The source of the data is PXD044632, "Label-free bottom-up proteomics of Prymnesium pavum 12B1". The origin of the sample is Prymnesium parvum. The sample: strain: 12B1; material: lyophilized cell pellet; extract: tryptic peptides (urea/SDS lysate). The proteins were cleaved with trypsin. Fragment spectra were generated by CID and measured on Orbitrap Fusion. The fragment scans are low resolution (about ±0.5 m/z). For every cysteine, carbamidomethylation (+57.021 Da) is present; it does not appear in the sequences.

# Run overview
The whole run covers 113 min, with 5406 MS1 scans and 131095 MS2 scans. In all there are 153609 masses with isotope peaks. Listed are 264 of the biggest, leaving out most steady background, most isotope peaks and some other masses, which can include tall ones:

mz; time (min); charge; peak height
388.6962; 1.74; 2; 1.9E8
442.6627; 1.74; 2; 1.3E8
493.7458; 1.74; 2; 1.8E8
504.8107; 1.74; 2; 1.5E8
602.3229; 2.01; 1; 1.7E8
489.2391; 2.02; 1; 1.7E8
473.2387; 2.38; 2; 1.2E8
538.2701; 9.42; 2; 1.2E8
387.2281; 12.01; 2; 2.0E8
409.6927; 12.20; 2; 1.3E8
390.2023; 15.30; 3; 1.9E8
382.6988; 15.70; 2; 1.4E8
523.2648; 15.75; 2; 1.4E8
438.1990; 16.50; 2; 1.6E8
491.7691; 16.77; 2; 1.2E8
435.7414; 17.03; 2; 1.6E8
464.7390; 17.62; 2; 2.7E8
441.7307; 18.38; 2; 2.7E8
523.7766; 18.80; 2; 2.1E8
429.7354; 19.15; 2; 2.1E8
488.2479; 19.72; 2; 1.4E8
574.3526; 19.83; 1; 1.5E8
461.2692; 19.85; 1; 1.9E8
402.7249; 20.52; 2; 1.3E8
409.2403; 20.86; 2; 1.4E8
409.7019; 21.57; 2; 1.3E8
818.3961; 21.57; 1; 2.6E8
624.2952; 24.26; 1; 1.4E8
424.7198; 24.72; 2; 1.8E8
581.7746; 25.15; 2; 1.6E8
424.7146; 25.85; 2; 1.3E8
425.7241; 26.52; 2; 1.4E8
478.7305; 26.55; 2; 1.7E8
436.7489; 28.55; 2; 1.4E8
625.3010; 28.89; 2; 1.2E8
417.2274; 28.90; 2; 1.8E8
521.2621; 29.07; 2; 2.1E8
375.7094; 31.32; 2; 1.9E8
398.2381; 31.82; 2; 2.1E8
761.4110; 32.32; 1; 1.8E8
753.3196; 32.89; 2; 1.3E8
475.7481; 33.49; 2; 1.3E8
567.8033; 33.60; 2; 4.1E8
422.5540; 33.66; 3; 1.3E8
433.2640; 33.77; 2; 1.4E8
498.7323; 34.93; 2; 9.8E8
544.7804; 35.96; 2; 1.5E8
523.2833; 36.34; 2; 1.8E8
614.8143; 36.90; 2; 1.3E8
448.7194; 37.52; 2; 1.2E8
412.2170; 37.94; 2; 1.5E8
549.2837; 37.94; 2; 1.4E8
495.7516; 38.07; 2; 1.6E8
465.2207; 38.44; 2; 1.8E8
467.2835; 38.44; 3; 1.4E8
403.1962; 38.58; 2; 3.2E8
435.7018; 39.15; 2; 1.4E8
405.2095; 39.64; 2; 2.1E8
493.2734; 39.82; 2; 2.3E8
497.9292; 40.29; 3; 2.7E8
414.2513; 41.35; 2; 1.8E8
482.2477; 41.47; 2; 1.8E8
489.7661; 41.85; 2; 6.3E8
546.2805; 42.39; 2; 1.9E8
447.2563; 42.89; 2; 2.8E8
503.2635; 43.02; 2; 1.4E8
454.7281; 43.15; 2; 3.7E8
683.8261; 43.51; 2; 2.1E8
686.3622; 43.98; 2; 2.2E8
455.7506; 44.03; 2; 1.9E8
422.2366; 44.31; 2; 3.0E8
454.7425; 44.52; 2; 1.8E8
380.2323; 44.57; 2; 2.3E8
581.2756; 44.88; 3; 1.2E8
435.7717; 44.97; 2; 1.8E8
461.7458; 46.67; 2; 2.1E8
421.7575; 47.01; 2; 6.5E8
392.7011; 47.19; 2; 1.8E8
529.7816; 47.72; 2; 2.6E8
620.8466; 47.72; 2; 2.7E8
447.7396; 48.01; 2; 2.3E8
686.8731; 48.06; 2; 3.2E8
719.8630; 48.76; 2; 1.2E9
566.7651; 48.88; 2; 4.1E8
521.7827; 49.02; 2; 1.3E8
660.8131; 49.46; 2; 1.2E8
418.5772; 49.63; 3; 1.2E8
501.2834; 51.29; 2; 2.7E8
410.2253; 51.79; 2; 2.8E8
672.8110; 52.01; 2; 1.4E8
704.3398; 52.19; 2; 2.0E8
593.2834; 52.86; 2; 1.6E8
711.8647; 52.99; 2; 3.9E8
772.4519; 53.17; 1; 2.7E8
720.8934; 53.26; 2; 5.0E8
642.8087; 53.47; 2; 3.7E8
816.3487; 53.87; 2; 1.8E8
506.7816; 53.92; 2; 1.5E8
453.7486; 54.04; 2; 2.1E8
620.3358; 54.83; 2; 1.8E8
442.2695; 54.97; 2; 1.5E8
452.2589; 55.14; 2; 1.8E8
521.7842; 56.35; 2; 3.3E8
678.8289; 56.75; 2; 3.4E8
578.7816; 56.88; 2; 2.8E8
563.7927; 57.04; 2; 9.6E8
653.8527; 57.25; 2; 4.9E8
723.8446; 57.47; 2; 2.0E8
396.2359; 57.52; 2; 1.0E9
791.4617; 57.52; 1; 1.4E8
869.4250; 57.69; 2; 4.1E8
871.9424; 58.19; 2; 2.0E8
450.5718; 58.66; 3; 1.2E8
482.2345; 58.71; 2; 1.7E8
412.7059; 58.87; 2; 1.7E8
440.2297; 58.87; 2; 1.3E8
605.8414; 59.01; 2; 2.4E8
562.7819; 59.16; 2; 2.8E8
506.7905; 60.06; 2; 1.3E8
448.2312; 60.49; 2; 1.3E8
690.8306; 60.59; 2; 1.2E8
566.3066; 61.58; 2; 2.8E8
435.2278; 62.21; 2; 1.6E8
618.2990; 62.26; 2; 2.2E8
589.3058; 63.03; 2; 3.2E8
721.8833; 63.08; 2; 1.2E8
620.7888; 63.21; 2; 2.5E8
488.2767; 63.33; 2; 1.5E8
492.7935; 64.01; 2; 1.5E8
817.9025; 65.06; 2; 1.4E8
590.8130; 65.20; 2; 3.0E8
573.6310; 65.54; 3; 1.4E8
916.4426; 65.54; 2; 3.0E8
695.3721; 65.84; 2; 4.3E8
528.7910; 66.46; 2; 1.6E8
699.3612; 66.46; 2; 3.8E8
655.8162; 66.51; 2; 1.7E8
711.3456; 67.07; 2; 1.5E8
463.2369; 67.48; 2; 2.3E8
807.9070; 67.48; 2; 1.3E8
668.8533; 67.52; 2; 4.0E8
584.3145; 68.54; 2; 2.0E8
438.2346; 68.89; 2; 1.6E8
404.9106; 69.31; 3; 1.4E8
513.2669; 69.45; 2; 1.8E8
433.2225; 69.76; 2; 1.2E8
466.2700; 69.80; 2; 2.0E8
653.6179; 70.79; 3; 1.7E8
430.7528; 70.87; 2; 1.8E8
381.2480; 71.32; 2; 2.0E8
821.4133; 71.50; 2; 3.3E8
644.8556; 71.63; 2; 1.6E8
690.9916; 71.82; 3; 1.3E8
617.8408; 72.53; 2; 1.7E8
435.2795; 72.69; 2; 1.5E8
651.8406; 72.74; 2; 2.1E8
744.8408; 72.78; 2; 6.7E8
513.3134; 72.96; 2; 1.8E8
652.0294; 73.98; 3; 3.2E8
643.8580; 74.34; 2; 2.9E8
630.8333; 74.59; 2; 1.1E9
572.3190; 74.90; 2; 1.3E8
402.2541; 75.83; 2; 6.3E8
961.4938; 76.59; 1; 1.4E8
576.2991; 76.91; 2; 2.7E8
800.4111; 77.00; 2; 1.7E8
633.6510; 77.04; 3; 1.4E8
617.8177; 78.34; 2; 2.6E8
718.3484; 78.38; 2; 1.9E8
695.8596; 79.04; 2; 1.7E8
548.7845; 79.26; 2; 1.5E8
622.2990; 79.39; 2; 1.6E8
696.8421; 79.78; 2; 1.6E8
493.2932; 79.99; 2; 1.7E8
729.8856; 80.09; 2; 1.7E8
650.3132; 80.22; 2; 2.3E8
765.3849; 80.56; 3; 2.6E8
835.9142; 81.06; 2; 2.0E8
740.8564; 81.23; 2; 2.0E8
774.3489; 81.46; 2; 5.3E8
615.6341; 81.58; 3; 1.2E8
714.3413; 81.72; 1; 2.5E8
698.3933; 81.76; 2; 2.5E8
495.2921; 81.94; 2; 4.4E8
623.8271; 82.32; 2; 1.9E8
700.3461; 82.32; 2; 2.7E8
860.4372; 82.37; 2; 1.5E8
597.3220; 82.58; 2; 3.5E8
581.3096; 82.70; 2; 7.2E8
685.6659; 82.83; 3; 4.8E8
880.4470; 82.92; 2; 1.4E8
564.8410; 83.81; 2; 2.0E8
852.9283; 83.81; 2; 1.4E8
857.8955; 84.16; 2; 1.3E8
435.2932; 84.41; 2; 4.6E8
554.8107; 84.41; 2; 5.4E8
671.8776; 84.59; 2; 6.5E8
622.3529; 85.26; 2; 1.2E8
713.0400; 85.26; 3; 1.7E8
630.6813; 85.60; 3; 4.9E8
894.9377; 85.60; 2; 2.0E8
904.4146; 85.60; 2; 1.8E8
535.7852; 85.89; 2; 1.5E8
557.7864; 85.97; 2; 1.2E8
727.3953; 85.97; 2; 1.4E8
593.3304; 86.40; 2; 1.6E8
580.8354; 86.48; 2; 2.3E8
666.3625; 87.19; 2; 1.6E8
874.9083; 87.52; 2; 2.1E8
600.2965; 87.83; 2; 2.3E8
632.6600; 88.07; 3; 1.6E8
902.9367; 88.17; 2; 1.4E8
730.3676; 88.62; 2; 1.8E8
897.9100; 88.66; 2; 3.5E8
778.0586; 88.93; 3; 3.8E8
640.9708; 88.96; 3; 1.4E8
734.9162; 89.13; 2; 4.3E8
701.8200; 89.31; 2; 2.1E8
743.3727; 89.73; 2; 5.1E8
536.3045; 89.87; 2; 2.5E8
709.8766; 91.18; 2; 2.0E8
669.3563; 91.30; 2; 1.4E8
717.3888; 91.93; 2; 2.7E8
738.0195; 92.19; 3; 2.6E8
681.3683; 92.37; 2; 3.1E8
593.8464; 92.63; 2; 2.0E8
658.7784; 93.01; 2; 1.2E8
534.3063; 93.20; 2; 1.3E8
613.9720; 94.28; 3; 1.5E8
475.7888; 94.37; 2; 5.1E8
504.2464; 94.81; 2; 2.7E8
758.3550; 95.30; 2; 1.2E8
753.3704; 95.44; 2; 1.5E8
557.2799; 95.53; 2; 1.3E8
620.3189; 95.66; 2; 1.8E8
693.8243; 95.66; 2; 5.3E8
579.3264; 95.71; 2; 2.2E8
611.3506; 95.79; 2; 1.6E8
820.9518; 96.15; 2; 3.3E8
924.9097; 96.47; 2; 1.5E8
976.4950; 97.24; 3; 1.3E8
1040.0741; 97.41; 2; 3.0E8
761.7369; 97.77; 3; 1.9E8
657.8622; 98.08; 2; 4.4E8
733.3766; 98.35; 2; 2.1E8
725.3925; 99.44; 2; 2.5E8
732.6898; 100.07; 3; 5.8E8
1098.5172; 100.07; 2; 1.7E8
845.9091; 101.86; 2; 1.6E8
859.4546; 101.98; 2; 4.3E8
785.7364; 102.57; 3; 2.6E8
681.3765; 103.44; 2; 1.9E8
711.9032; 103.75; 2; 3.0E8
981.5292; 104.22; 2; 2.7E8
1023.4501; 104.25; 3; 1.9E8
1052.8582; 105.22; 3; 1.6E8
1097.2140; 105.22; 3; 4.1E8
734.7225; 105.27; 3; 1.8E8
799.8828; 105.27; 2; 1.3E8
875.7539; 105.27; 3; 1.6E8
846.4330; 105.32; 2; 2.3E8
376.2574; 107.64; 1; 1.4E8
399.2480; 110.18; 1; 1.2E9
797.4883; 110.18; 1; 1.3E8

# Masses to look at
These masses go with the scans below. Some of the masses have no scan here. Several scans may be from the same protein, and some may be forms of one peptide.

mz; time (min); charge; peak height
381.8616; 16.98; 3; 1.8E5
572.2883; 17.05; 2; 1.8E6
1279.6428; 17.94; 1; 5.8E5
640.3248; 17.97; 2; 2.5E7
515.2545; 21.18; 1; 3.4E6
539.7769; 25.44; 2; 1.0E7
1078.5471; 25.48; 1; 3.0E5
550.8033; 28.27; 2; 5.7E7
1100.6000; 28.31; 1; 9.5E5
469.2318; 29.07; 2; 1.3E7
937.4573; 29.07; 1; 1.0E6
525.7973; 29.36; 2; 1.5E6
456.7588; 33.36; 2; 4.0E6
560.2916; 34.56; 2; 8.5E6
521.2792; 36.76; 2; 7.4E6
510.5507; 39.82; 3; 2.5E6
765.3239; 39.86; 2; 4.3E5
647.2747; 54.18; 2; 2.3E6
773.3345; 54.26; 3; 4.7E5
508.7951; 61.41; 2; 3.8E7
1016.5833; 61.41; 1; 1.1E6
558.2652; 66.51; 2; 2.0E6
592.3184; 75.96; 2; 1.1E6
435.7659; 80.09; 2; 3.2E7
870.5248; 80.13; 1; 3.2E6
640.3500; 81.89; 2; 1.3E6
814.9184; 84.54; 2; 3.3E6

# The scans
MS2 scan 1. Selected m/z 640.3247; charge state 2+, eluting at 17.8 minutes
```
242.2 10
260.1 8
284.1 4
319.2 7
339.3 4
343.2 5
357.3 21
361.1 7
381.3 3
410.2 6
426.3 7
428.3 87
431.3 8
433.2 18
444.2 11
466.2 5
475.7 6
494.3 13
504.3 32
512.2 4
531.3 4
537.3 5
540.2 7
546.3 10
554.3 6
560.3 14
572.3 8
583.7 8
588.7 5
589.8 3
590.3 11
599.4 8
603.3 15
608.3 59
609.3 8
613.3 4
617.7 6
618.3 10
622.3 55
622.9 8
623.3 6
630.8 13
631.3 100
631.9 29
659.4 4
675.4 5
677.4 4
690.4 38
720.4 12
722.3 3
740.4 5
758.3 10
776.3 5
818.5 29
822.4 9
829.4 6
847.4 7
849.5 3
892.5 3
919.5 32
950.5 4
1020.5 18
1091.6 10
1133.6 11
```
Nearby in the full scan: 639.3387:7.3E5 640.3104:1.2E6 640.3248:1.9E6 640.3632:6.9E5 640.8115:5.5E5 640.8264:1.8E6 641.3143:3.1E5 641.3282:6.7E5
Peptide: TSATTQSVANTAK, 0.99
Peaks accounted for: b3-H2O 242.2, b3 260.1, y3 319.2, b4-H2O 343.2, b4 361.1, y4 433.2, b5-H2O 444.2, y5 504.3, y11++ 546.3, b6-H2O 572.3, b6 590.3, y6 603.3, parent-H2O++ 631.3, b7-H2O 659.4, b7 677.4, y7 690.4, b8-H2O 758.3, b8 776.3, y8 818.5, b9-H2O 829.4, b9 847.4, y9 919.5, y10 1020.5, y11 1091.6, b12 1133.6

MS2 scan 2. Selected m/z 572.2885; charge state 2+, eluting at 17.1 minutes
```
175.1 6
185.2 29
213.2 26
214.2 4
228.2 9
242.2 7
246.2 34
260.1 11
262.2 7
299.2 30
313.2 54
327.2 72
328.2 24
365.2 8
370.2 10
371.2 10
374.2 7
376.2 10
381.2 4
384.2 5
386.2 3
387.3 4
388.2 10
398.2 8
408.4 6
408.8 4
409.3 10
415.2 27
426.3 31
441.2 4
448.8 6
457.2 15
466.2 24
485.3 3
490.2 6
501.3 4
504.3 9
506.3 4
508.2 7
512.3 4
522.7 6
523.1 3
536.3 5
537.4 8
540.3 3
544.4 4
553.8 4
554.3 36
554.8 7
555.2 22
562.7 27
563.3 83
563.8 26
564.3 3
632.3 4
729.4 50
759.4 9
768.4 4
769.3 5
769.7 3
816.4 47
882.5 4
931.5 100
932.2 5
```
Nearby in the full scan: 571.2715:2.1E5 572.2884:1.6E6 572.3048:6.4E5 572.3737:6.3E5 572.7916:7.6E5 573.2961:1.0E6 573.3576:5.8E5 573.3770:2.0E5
Peptide: VIDSPQQNSR, 0.99
Peaks accounted for: y1 175.1, a2 185.2, b2 213.2, y2 262.2, b3 328.2, y3 376.2, a4 387.3, b4-NH3 398.2, y7++ 408.8, b4 415.2, y8-H2O++ 457.2, y8++ 466.2, y4 504.3, b5 512.3, parent-H2O++ 563.3, y5 632.3, y6 729.4, b7 768.4, y7 816.4, b8 882.5, y8 931.5

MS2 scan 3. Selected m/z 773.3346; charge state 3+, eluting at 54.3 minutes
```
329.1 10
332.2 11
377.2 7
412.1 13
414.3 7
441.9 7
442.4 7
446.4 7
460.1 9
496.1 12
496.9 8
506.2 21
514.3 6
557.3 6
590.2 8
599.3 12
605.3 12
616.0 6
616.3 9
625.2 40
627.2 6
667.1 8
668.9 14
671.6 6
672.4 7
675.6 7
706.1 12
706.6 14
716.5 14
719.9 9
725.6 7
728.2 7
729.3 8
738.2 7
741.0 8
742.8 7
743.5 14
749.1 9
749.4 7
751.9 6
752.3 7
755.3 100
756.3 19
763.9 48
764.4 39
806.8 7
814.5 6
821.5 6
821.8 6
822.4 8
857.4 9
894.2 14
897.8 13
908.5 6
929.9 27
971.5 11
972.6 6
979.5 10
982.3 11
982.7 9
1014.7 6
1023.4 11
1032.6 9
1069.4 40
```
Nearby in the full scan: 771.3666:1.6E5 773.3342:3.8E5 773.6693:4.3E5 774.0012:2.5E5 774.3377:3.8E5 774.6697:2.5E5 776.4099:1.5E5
Peptide: AASMVAGAHGESPEDSDTVEMAR, 0.99
Peaks accounted for: y3 377.2, b5 460.1, y4 506.2, y5 605.3, y11-H2O++ 616.3, y11++ 625.2, y12++ 668.9, b15++ or y6 706.1, b16++ 749.4, b17++ 806.8, y17++ 894.2, b19-H2O++ 897.8, y8 908.5, y18++ 929.9, b20++ 971.5, y19++ 979.5, b11 982.3, y9 1023.4, b12 1069.4

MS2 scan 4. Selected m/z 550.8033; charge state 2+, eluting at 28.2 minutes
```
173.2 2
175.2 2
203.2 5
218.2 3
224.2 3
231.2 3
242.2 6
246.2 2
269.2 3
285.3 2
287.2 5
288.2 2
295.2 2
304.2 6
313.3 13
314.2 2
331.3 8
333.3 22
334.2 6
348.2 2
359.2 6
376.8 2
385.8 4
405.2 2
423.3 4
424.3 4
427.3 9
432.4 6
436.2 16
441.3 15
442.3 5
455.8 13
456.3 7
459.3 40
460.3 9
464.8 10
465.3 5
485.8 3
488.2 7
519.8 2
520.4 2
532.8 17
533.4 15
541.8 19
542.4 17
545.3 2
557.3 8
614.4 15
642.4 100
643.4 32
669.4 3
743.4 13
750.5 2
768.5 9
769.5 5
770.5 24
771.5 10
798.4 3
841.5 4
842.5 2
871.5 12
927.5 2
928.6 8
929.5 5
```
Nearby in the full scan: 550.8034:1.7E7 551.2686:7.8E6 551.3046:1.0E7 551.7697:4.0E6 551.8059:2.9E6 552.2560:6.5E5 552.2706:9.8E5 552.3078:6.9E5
Peptide: ATSAQPIVSAR, 0.99
Peaks accounted for: b2 173.2, y1 175.2, b3-H2O 242.2, y2 246.2, b4-H2O 313.3, b4 331.3, y3 333.3, y7++ 385.8, y4 432.4, b5-H2O 441.3, y9-H2O++ 455.8, b5 459.3, b5 13C 460.3, y9++ 464.8, parent-H2O++ 541.8, y5 545.3, y6 642.4, y6 13C 643.4, b7 669.4, b8-H2O 750.5, b8 768.5, b8 13C 769.5, y7 770.5, y7 13C 771.5, y8 841.5, y8 13C 842.5, y9 928.6, y9 13C 929.5

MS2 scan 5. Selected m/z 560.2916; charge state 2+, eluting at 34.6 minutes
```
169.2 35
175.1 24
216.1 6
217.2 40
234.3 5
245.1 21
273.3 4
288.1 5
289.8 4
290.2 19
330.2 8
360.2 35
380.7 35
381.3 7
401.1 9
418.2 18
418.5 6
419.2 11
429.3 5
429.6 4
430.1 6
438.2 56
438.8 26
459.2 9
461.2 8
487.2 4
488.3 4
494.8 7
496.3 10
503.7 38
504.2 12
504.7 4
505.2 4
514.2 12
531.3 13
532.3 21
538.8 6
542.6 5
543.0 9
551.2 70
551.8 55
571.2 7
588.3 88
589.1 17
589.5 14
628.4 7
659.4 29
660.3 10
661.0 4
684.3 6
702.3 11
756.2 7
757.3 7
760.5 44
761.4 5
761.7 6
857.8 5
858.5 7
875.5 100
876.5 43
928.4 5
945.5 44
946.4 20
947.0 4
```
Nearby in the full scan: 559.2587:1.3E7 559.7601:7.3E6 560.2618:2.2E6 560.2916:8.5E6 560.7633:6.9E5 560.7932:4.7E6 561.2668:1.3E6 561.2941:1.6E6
Peptide: LMDTAGLKDR, 0.99
Peaks accounted for: y1 175.1, a2 217.2, b2 245.1, y2 290.2, y6++ 330.2, b3 360.2, y7++ 380.7, y3-NH3 401.1, y3 418.2, y8++ 438.2, b4 461.2, y9++ 503.7, b5-H2O 514.2, y4 531.3, b5 532.3, parent-H2O++ 551.2, b6-H2O 571.2, y5 588.3, y6 659.4, y6 13C 660.3, b7-H2O 684.3, b7 702.3, y7 760.5, y7 13C 761.4, y8-NH3 858.5, y8 875.5, y8 13C 876.5, b9-NH3 928.4, b9 945.5, b9 13C 946.4

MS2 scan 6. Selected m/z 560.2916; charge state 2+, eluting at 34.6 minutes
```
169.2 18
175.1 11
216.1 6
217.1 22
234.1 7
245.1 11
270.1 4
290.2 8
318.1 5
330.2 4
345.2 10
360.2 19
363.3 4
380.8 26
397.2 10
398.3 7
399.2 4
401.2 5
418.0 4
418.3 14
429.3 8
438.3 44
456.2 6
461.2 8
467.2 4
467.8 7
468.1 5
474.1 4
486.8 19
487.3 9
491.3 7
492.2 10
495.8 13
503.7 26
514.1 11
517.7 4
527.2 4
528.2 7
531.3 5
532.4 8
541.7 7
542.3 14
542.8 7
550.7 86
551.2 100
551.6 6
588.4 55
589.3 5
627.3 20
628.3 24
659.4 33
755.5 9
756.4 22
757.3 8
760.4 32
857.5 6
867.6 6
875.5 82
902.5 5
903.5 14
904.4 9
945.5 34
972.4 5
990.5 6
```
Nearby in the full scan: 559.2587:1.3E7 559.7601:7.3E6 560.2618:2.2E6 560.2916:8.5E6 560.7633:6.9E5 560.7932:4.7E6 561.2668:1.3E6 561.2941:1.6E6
Same precursor as scan 5 and at about the same time. The peaks in common include that scan's y5, y6, y6++, y7, y7++, y8, y8++ and y9++.
Peptide: LMDTAGLKDR, 0.99
Peaks accounted for: y1 175.1, a2 217.1, b2 245.1, y2 290.2, y6++ 330.2, b3 360.2, y7++ 380.8, y3-NH3 401.2, y3 418.3, y8-H2O++ 429.3, y8++ 438.3, b4 461.2, y9++ 503.7, y4 531.3, parent-H2O++ 551.2, y5 588.4, y6 659.4, y7 760.4, y8-H2O 857.5, y8 875.5, b9 945.5

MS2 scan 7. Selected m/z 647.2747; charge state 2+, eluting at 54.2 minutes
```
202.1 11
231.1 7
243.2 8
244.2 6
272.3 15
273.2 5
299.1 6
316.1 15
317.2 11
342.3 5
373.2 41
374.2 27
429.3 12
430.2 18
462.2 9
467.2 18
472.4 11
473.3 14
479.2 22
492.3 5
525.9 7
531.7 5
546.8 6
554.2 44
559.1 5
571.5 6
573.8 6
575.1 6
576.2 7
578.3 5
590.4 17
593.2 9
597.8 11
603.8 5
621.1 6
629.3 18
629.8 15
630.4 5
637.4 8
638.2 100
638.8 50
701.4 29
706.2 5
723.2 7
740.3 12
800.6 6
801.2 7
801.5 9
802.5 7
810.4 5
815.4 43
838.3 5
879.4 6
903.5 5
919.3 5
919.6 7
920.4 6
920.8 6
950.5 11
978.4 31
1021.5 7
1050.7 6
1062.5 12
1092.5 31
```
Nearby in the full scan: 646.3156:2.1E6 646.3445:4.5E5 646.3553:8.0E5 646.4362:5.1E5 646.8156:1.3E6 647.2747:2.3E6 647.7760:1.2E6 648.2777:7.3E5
Peptide: NSNYNFSYER, 0.99
Peaks accounted for: b2 202.1, b3-NH3 299.1, b3 316.1, b4-NH3 462.2, y3 467.2, b4 479.2, y8++ 546.8, y4 554.2, b5-NH3 576.2, y9++ 590.4, b5 593.2, parent-H2O++ 638.2, y5 701.4, b6-NH3 723.2, b6 740.3, b7-NH3 810.4, y6 815.4, y7 978.4, y8 1092.5

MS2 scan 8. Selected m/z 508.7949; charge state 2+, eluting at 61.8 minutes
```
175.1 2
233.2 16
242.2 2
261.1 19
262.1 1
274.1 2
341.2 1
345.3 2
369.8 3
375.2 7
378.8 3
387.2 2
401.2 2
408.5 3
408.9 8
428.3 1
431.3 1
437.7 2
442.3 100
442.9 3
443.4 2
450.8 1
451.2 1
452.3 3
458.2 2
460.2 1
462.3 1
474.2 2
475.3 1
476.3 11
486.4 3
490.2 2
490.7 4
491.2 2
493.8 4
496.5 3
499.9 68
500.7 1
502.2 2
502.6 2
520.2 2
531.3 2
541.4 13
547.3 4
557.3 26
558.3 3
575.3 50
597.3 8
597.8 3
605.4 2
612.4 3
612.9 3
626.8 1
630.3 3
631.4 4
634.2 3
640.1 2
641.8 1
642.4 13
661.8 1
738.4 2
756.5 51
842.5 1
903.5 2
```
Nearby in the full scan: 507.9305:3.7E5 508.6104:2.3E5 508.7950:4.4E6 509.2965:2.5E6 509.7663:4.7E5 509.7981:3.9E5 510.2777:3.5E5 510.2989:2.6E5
Peptide: IFNTVPAVR, 0.99
Peaks accounted for: y1 175.1, a2 233.2, b2 261.1, b3 375.2, y7++ 378.8, y4 442.3, y8++ 452.3, b4 476.3, parent-H2O++ 499.9, y5 541.4, a5 547.3, b5-H2O 557.3, b5 575.3, y6 642.4, y7 756.5, y8 903.5

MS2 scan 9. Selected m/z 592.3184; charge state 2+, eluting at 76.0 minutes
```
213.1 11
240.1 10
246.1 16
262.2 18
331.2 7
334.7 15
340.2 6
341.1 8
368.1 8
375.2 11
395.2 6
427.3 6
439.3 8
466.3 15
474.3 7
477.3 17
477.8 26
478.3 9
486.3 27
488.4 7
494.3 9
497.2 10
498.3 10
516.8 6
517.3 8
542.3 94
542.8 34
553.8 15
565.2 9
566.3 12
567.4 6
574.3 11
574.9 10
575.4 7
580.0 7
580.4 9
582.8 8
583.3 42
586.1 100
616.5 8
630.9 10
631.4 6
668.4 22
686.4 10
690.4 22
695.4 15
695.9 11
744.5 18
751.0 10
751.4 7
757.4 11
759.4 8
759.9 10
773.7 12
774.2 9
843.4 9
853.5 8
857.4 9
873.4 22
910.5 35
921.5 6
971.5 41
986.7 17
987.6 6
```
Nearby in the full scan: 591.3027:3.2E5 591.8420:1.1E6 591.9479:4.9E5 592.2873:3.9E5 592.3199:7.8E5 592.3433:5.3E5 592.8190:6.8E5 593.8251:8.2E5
Peptide: VIPPASCGARR, 0.65; else LVQDYVATFK, 0.10
The evidence is split between these peptides.
Peaks accounted for, taking the likeliest candidate: b2 213.1, y2 331.2, y9++ 486.3, y10++ 542.8, b6 565.2, parent-H2O++ 583.3, y7-H2O 759.4, b9 853.5, y8-NH3 857.4, y9 971.5

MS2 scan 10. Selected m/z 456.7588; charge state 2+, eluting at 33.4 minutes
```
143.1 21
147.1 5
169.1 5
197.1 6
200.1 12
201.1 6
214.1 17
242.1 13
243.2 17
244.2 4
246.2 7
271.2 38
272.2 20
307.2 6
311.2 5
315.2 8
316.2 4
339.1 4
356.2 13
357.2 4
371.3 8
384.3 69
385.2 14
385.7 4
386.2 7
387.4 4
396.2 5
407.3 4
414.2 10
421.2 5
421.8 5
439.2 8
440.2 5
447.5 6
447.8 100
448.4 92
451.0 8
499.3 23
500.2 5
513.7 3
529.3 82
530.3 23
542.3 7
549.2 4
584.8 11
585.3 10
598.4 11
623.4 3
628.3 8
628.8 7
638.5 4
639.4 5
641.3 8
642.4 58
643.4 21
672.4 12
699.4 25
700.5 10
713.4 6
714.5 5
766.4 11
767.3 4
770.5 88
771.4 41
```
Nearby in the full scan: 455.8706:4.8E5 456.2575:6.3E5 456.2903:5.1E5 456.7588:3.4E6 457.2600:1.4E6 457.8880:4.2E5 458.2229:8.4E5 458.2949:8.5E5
Peptide: AAGALPEGVK, 0.99
Peaks accounted for: b2 143.1, y1 147.1, b3 200.1, a4 243.2, y2 246.2, b4 271.2, a5 356.2, b5 384.3, b5 13C 385.2, y8++ 385.7, y4-H2O 414.2, y9++ 421.2, parent-H2O++ 447.8, y5 529.3, y5 13C 530.3, y6 642.4, y6 13C 643.4, y7 713.4, b9 766.4, b9 13C 767.3, y8 770.5, y8 13C 771.4

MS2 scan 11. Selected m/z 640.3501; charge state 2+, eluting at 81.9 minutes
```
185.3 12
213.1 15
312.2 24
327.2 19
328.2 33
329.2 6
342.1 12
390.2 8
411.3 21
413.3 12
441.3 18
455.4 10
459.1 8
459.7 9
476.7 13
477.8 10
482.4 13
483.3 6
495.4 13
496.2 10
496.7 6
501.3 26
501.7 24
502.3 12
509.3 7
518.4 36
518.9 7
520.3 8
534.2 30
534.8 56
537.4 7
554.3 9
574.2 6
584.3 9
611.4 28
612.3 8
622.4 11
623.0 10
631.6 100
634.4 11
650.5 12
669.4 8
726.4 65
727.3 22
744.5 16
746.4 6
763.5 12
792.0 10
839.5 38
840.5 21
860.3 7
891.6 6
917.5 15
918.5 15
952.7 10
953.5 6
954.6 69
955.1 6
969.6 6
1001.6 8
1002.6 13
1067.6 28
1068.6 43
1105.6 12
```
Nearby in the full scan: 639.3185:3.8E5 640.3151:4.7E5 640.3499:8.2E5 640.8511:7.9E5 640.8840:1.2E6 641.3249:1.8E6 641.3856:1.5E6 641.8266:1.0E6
Peptide: LVDLLDEAVHR, 0.99
Peaks accounted for: a2 185.3, b2 213.1, y2 312.2, b3 328.2, y3 411.3, a4 413.3, b4 441.3, y8++ 476.7, y4 482.4, y9++ 534.2, b5-NH3 537.4, b5 554.3, y5 611.4, y5 13C 612.3, parent-H2O++ 631.6, b6 669.4, y6 726.4, y6 13C 727.3, y7 839.5, y7 13C 840.5, y9 1067.6, b10 1105.6

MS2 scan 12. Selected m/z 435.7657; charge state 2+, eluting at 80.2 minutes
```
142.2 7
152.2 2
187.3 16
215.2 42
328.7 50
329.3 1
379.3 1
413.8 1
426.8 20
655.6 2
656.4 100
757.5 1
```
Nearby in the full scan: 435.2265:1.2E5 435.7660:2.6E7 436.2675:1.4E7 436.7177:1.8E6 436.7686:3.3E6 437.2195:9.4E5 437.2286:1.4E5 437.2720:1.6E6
Peptide: ITPADLLK, 0.90
Peaks accounted for: a2 187.3, b2 215.2, y6++ 328.7, parent-H2O++ 426.8, y6 656.4

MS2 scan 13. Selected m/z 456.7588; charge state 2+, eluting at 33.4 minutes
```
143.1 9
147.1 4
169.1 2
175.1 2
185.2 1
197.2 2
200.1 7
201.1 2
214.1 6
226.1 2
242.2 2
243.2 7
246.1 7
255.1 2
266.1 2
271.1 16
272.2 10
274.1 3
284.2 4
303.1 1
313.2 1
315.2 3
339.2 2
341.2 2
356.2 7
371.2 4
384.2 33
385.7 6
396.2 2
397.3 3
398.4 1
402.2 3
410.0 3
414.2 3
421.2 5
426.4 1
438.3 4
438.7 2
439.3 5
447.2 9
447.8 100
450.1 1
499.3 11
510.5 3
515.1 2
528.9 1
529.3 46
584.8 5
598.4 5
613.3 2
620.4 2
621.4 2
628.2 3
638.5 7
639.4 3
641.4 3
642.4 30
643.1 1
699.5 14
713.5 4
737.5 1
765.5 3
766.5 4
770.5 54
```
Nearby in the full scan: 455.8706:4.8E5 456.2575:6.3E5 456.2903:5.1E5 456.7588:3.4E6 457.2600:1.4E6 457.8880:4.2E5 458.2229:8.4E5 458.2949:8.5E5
The same precursor as scan 10 and at about the same time. The peaks in common include scan 10's y1, y2, y5, y6, y7, y8, y8++ and y9++.
Peptide: AAGALPEGVK, 0.99
Peaks accounted for: b2 143.1, y1 147.1, b3 200.1, a4 243.2, y2 246.1, b4 271.1, a5 356.2, b5 384.2, y8++ 385.7, y4-H2O 414.2, y9++ 421.2, parent-H2O++ 447.8, y5 529.3, y6 642.4, y7 713.5, b9 766.5, y8 770.5

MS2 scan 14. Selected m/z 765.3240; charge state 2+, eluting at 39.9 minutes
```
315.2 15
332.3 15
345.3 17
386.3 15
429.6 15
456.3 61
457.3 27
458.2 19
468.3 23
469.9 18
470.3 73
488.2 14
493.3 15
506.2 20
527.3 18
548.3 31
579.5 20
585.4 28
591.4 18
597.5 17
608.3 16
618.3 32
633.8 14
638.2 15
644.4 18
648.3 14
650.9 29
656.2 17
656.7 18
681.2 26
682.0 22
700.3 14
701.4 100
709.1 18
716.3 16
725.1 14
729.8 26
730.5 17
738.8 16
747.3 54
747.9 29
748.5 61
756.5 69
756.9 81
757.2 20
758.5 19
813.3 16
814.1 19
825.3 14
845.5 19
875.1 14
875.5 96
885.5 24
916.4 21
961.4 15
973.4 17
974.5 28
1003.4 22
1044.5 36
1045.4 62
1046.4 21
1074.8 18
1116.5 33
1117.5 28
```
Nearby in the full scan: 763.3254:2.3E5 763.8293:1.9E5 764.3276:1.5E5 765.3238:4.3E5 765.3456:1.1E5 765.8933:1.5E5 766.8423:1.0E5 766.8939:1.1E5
Peptide: APNMAAEEMDHASR, 0.99
Peaks accounted for: y3-H2O 315.2, b5-NH3 468.3, y4 470.3, y5 585.4, y6 716.3, parent-H2O++ 756.5, y7 845.5, y8 974.5, y9 1045.4, y9 13C 1046.4, y10 1116.5, y10 13C 1117.5

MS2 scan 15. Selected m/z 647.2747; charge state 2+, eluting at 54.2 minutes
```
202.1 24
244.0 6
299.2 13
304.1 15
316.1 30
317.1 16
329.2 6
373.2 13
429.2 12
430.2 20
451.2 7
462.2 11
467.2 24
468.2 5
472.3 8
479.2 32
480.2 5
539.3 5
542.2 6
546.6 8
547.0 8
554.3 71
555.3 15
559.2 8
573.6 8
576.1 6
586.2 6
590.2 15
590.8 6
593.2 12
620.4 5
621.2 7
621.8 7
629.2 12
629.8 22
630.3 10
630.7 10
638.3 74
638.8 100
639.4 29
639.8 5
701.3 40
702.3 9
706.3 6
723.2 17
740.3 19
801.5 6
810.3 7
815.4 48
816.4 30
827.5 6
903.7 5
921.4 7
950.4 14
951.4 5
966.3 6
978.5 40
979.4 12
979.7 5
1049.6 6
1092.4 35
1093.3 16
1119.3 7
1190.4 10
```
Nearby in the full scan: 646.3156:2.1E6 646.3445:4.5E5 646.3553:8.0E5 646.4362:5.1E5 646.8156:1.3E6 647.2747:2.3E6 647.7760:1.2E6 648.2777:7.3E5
Same precursor as scan 7 and at about the same time. Shared peaks include scan 7's b6, y3, y4, y5, y6, y7, y8 and y9++.
Peptide: NSNYNFSYER, 0.99
Peaks accounted for: b2 202.1, b3-NH3 299.2, y2 304.1, b3 316.1, a4 451.2, b4-NH3 462.2, y3 467.2, y3 13C 468.2, b4 479.2, b4 13C 480.2, y4 554.3, y4 13C 555.3, b5-NH3 576.1, y9++ 590.2, b5 593.2, parent-H2O++ 638.3, y5 701.3, y5 13C 702.3, b6-NH3 723.2, b6 740.3, b7-NH3 810.3, y6 815.4, y6 13C 816.4, y7 978.5, y7 13C 979.4, y8 1092.4, y8 13C 1093.3

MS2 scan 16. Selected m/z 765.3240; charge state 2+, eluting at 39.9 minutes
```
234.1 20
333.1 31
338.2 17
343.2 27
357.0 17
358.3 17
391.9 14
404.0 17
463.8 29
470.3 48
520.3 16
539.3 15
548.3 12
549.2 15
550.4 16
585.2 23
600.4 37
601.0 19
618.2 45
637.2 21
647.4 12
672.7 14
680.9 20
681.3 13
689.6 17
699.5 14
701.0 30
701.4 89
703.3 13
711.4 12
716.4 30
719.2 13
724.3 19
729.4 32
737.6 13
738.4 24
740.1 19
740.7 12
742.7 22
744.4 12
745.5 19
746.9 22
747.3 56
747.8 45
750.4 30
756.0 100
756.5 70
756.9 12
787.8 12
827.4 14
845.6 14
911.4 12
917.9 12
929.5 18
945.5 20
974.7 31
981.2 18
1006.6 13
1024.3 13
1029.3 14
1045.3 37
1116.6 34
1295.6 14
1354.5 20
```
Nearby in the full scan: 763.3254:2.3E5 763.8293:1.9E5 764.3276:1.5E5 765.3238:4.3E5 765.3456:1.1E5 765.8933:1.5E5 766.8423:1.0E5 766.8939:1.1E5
The same precursor as scan 14 and at about the same time. Shared peaks include that scan's y4, y5, y6, y7, y8, y9 and y10.
Peptide: APNMAAEEMDHASR, 0.99
Peaks accounted for: y3 333.1, y4 470.3, b6-NH3 539.3, y5 585.2, y12++ 681.3, y6 716.4, parent-H2O++ 756.0, y7-H2O 827.4, y7 845.6, b9 945.5, y8 974.7, y9 1045.3, y10 1116.6

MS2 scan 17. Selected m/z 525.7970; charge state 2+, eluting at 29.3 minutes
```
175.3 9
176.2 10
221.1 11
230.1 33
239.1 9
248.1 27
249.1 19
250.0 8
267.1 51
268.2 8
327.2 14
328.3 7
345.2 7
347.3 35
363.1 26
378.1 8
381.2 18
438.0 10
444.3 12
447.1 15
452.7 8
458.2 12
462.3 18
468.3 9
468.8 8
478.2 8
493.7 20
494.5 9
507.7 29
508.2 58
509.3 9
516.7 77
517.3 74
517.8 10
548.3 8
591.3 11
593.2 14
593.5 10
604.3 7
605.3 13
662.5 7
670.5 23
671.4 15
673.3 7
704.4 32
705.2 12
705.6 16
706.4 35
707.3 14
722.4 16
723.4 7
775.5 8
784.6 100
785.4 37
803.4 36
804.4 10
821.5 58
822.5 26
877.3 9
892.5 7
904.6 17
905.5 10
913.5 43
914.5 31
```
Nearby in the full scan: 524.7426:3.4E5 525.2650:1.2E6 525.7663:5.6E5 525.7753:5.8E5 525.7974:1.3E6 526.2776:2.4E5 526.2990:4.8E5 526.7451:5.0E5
Peptide: HENPLIVTK, 0.99
Peaks accounted for: a2 239.1, y2 248.1, b2 267.1, y3 347.3, b3-H2O 363.1, b3 381.2, b4 478.2, parent-H2O++ 516.7, b5 591.3, y6 670.5, b6 704.4, a7 775.5, y7 784.6, y7 13C 785.4, b7 803.4, b7 13C 804.4, b8 904.6, b8 13C 905.5, y8 913.5, y8 13C 914.5

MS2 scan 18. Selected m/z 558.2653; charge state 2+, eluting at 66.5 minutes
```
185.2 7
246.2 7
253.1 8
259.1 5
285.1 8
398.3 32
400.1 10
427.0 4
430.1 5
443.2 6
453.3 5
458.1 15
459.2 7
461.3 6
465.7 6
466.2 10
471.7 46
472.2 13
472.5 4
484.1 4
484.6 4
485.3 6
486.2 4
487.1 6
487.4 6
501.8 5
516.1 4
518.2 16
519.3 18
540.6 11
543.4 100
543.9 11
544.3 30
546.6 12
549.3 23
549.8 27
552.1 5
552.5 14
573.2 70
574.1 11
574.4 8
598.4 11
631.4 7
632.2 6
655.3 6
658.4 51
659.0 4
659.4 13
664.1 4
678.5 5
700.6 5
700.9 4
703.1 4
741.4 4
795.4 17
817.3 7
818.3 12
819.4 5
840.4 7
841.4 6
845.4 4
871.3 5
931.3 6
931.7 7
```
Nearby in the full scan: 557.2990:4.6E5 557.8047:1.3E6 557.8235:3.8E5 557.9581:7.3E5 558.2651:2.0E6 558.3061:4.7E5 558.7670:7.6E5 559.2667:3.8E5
Peptide: [Acetyl]-MFHDPAVTR, 0.99
Peaks accounted for: y2-NH3 259.1, y7++ 398.3, a3 430.1, b3 458.1, b3 13C 459.2, y8++ 471.7, y5 543.4, parent-H2O++ 549.3, b4 573.2, b4 13C 574.1, y6 658.4, b6 741.4, y7 795.4, b7 840.4

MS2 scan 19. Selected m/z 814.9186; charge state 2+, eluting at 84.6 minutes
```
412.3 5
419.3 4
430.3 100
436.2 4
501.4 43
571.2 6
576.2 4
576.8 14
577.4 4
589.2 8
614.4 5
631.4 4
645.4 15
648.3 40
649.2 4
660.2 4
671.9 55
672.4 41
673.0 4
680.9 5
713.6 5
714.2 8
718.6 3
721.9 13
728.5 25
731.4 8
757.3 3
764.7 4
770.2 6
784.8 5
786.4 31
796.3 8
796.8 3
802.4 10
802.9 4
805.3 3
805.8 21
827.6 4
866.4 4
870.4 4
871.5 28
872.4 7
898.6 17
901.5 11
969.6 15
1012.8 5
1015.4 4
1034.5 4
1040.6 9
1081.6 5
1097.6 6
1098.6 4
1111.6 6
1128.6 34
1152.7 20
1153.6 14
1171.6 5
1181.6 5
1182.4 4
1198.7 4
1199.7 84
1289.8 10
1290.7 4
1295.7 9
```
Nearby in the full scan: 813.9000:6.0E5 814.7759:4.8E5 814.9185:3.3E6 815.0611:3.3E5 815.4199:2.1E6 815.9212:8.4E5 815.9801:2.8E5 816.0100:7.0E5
Peptide: DAFPSAAAAVNIAPTGR, 0.99
Peaks accounted for: y4-H2O 412.3, y4 430.3, y5 501.4, b6-H2O 571.2, b6 589.2, y6 614.4, y14++ 648.3, b7 660.2, y15++ 721.9, y7 728.5, b8 731.4, b9 802.4, parent-H2O++ 805.8, y8 827.6, y9 898.6, b10 901.5, y10 969.6, b11 1015.4, y11 1040.6, b12 1128.6, y13 1198.7, b13 1199.7, y14 1295.7

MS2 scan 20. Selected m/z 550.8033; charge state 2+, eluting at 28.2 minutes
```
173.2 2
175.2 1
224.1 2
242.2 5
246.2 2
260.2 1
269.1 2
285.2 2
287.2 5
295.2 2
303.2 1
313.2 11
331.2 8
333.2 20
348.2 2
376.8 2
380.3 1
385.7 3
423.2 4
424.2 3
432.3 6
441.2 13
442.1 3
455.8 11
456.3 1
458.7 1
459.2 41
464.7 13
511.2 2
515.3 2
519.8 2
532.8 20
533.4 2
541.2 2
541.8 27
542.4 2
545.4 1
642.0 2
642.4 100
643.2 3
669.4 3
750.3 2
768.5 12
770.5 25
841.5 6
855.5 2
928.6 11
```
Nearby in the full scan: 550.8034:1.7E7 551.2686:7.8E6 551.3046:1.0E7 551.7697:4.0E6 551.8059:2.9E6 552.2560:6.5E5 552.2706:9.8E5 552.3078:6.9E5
The same precursor as scan 4 and at about the same time. Shared peaks include scan 4's y3, y4, y6, y7, y7++, y8, y9 and y9++.
Peptide: ATSAQPIVSAR, 0.99
Peaks accounted for: b3-H2O 242.2, y2 246.2, b4-H2O 313.2, b4 331.2, y3 333.2, y7++ 385.7, y4 432.3, b5-H2O 441.2, y9-H2O++ 455.8, b5 459.2, y9++ 464.7, parent-H2O++ 541.8, y6 642.4, b7 669.4, b8 768.5, y7 770.5, y8 841.5, b9 855.5, y9 928.6

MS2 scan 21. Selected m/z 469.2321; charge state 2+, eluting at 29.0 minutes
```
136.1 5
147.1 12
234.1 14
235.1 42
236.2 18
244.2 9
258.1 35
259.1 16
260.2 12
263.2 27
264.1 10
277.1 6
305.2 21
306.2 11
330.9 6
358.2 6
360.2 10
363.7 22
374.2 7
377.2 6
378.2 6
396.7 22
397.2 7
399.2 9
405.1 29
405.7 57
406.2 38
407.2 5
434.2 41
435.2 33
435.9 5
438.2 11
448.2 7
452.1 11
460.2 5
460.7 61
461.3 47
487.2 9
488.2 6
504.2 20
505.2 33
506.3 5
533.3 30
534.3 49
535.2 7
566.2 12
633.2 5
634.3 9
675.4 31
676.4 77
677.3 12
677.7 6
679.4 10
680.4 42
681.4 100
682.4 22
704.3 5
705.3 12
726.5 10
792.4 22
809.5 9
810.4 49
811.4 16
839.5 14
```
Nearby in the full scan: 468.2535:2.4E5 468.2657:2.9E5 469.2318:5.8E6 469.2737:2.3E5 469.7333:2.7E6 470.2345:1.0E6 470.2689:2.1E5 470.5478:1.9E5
Peptide: GAEFVEASK, 0.99
Peaks accounted for: y1 147.1, y2 234.1, b3 258.1, y3 305.2, a4 377.2, b4 405.1, y7++ 405.7, y4 434.2, parent-H2O++ 460.2, b5 504.2, y5 533.3, b6 633.2, y6 680.4, b7 704.3, y7-NH3 792.4, y7 809.5

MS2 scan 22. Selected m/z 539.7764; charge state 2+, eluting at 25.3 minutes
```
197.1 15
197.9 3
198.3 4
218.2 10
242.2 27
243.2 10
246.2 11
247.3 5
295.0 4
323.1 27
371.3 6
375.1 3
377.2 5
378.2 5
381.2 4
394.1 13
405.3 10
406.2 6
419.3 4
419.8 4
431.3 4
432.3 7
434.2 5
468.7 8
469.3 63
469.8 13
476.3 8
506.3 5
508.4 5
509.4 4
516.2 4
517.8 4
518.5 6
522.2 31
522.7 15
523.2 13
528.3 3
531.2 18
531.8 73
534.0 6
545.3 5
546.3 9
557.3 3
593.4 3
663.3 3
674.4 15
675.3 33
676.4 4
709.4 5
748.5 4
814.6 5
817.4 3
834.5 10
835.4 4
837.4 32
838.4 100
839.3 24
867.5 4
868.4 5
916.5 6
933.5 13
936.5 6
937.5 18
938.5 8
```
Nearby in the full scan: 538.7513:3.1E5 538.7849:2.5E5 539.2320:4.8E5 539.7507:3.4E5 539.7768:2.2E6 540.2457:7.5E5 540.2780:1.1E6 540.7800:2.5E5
Peptide: AAVYENGQVK, 0.90
Peaks accounted for: b3 242.2, y2 246.2, a4 377.2, b4 405.3, y7++ 419.3, y4 431.3, b5-H2O 516.2, y5-NH3 528.3, y5 545.3, y6 674.4, y7 837.4, y8 936.5

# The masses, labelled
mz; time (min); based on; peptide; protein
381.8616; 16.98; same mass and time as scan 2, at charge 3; VIDSPQQNSR; arginine--tRNA ligase (A0AB34IFZ3)
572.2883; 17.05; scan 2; VIDSPQQNSR; arginine--tRNA ligase (A0AB34IFZ3)
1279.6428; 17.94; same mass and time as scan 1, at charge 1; TSATTQSVANTAK; Sugar phosphate transporter domain-containing protein (A0AB34II93)
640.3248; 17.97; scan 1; TSATTQSVANTAK; Sugar phosphate transporter domain-containing protein (A0AB34II93)
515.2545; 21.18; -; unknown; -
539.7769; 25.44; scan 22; AAVYENGQVK; Glycolipid transfer protein domain-containing protein (A0AB34I9A9)
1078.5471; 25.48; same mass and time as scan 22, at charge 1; AAVYENGQVK; Glycolipid transfer protein domain-containing protein (A0AB34I9A9)
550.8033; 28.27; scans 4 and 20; ATSAQPIVSAR; Sugar phosphate transporter domain-containing protein (A0AB34II93)
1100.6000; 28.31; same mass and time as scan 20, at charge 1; ATSAQPIVSAR; Sugar phosphate transporter domain-containing protein (A0AB34II93)
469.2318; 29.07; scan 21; GAEFVEASK; Glycolipid transfer protein domain-containing protein (A0AB34I9A9)
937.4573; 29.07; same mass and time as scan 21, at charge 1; GAEFVEASK; Glycolipid transfer protein domain-containing protein (A0AB34I9A9)
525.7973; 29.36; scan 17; HENPLIVTK; arginine--tRNA ligase (A0AB34IFZ3)
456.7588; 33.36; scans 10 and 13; AAGALPEGVK; arginine--tRNA ligase (A0AB34IFZ3)
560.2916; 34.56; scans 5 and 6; LMDTAGLKDR; Sugar phosphate transporter domain-containing protein (A0AB34II93)
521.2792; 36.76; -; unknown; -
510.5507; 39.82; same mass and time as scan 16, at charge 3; APNMAAEEMDHASR; arginine--tRNA ligase (A0AB34IFZ3)
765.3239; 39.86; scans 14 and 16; APNMAAEEMDHASR; arginine--tRNA ligase (A0AB34IFZ3)
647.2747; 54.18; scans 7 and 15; NSNYNFSYER; arginine--tRNA ligase (A0AB34IFZ3)
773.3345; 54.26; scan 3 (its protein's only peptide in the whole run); AASMVAGAHGESPEDSDTVEMAR; CYRIA/CYRIB Rac1 binding domain-containing protein (A0AB34IF62) (rests on one peptide)
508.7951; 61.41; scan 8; IFNTVPAVR; Sugar phosphate transporter domain-containing protein (A0AB34II93)
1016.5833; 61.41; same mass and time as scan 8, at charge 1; IFNTVPAVR; Sugar phosphate transporter domain-containing protein (A0AB34II93)
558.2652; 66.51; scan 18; [Acetyl]-MFHDPAVTR; arginine--tRNA ligase (A0AB34IFZ3)
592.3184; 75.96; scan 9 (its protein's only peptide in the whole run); VIPPASCGARR (uncertain); PDZ domain-containing protein (A0AB34IS00), if the peptide is right (rests on one peptide)
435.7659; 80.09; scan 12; ITPADLLK; Sugar phosphate transporter domain-containing protein (A0AB34II93)
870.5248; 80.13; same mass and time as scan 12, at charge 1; ITPADLLK; Sugar phosphate transporter domain-containing protein (A0AB34II93)
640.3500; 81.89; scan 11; LVDLLDEAVHR; arginine--tRNA ligase (A0AB34IFZ3)
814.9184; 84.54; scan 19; DAFPSAAAAVNIAPTGR; arginine--tRNA ligase (A0AB34IFZ3)

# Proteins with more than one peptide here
- Scans 1, 4, 5, 6, 8, 12 and 20: 5 peptides of Sugar phosphate transporter domain-containing protein (AB1Y20_012577, A0AB34II93). These scans cover residues 31-41, 129-136, 236-245, 282-290 and 314-326 of its 364 residues.
- Scans 2, 7, 10, 11, 13, 14, 15, 16, 17, 18 and 19: 8 peptides of arginine--tRNA ligase (AB1Y20_016477, A0AB34IFZ3). These scans cover residues 1-9, 80-96, 115-124, 371-379, 462-472, 494-507, 524-533 and 626-635 of its 661 residues.
- Scans 21 and 22: 2 peptides of Glycolipid transfer protein domain-containing protein (AB1Y20_016855, A0AB34I9A9). These scans cover residues 16-34 of its 199 residues.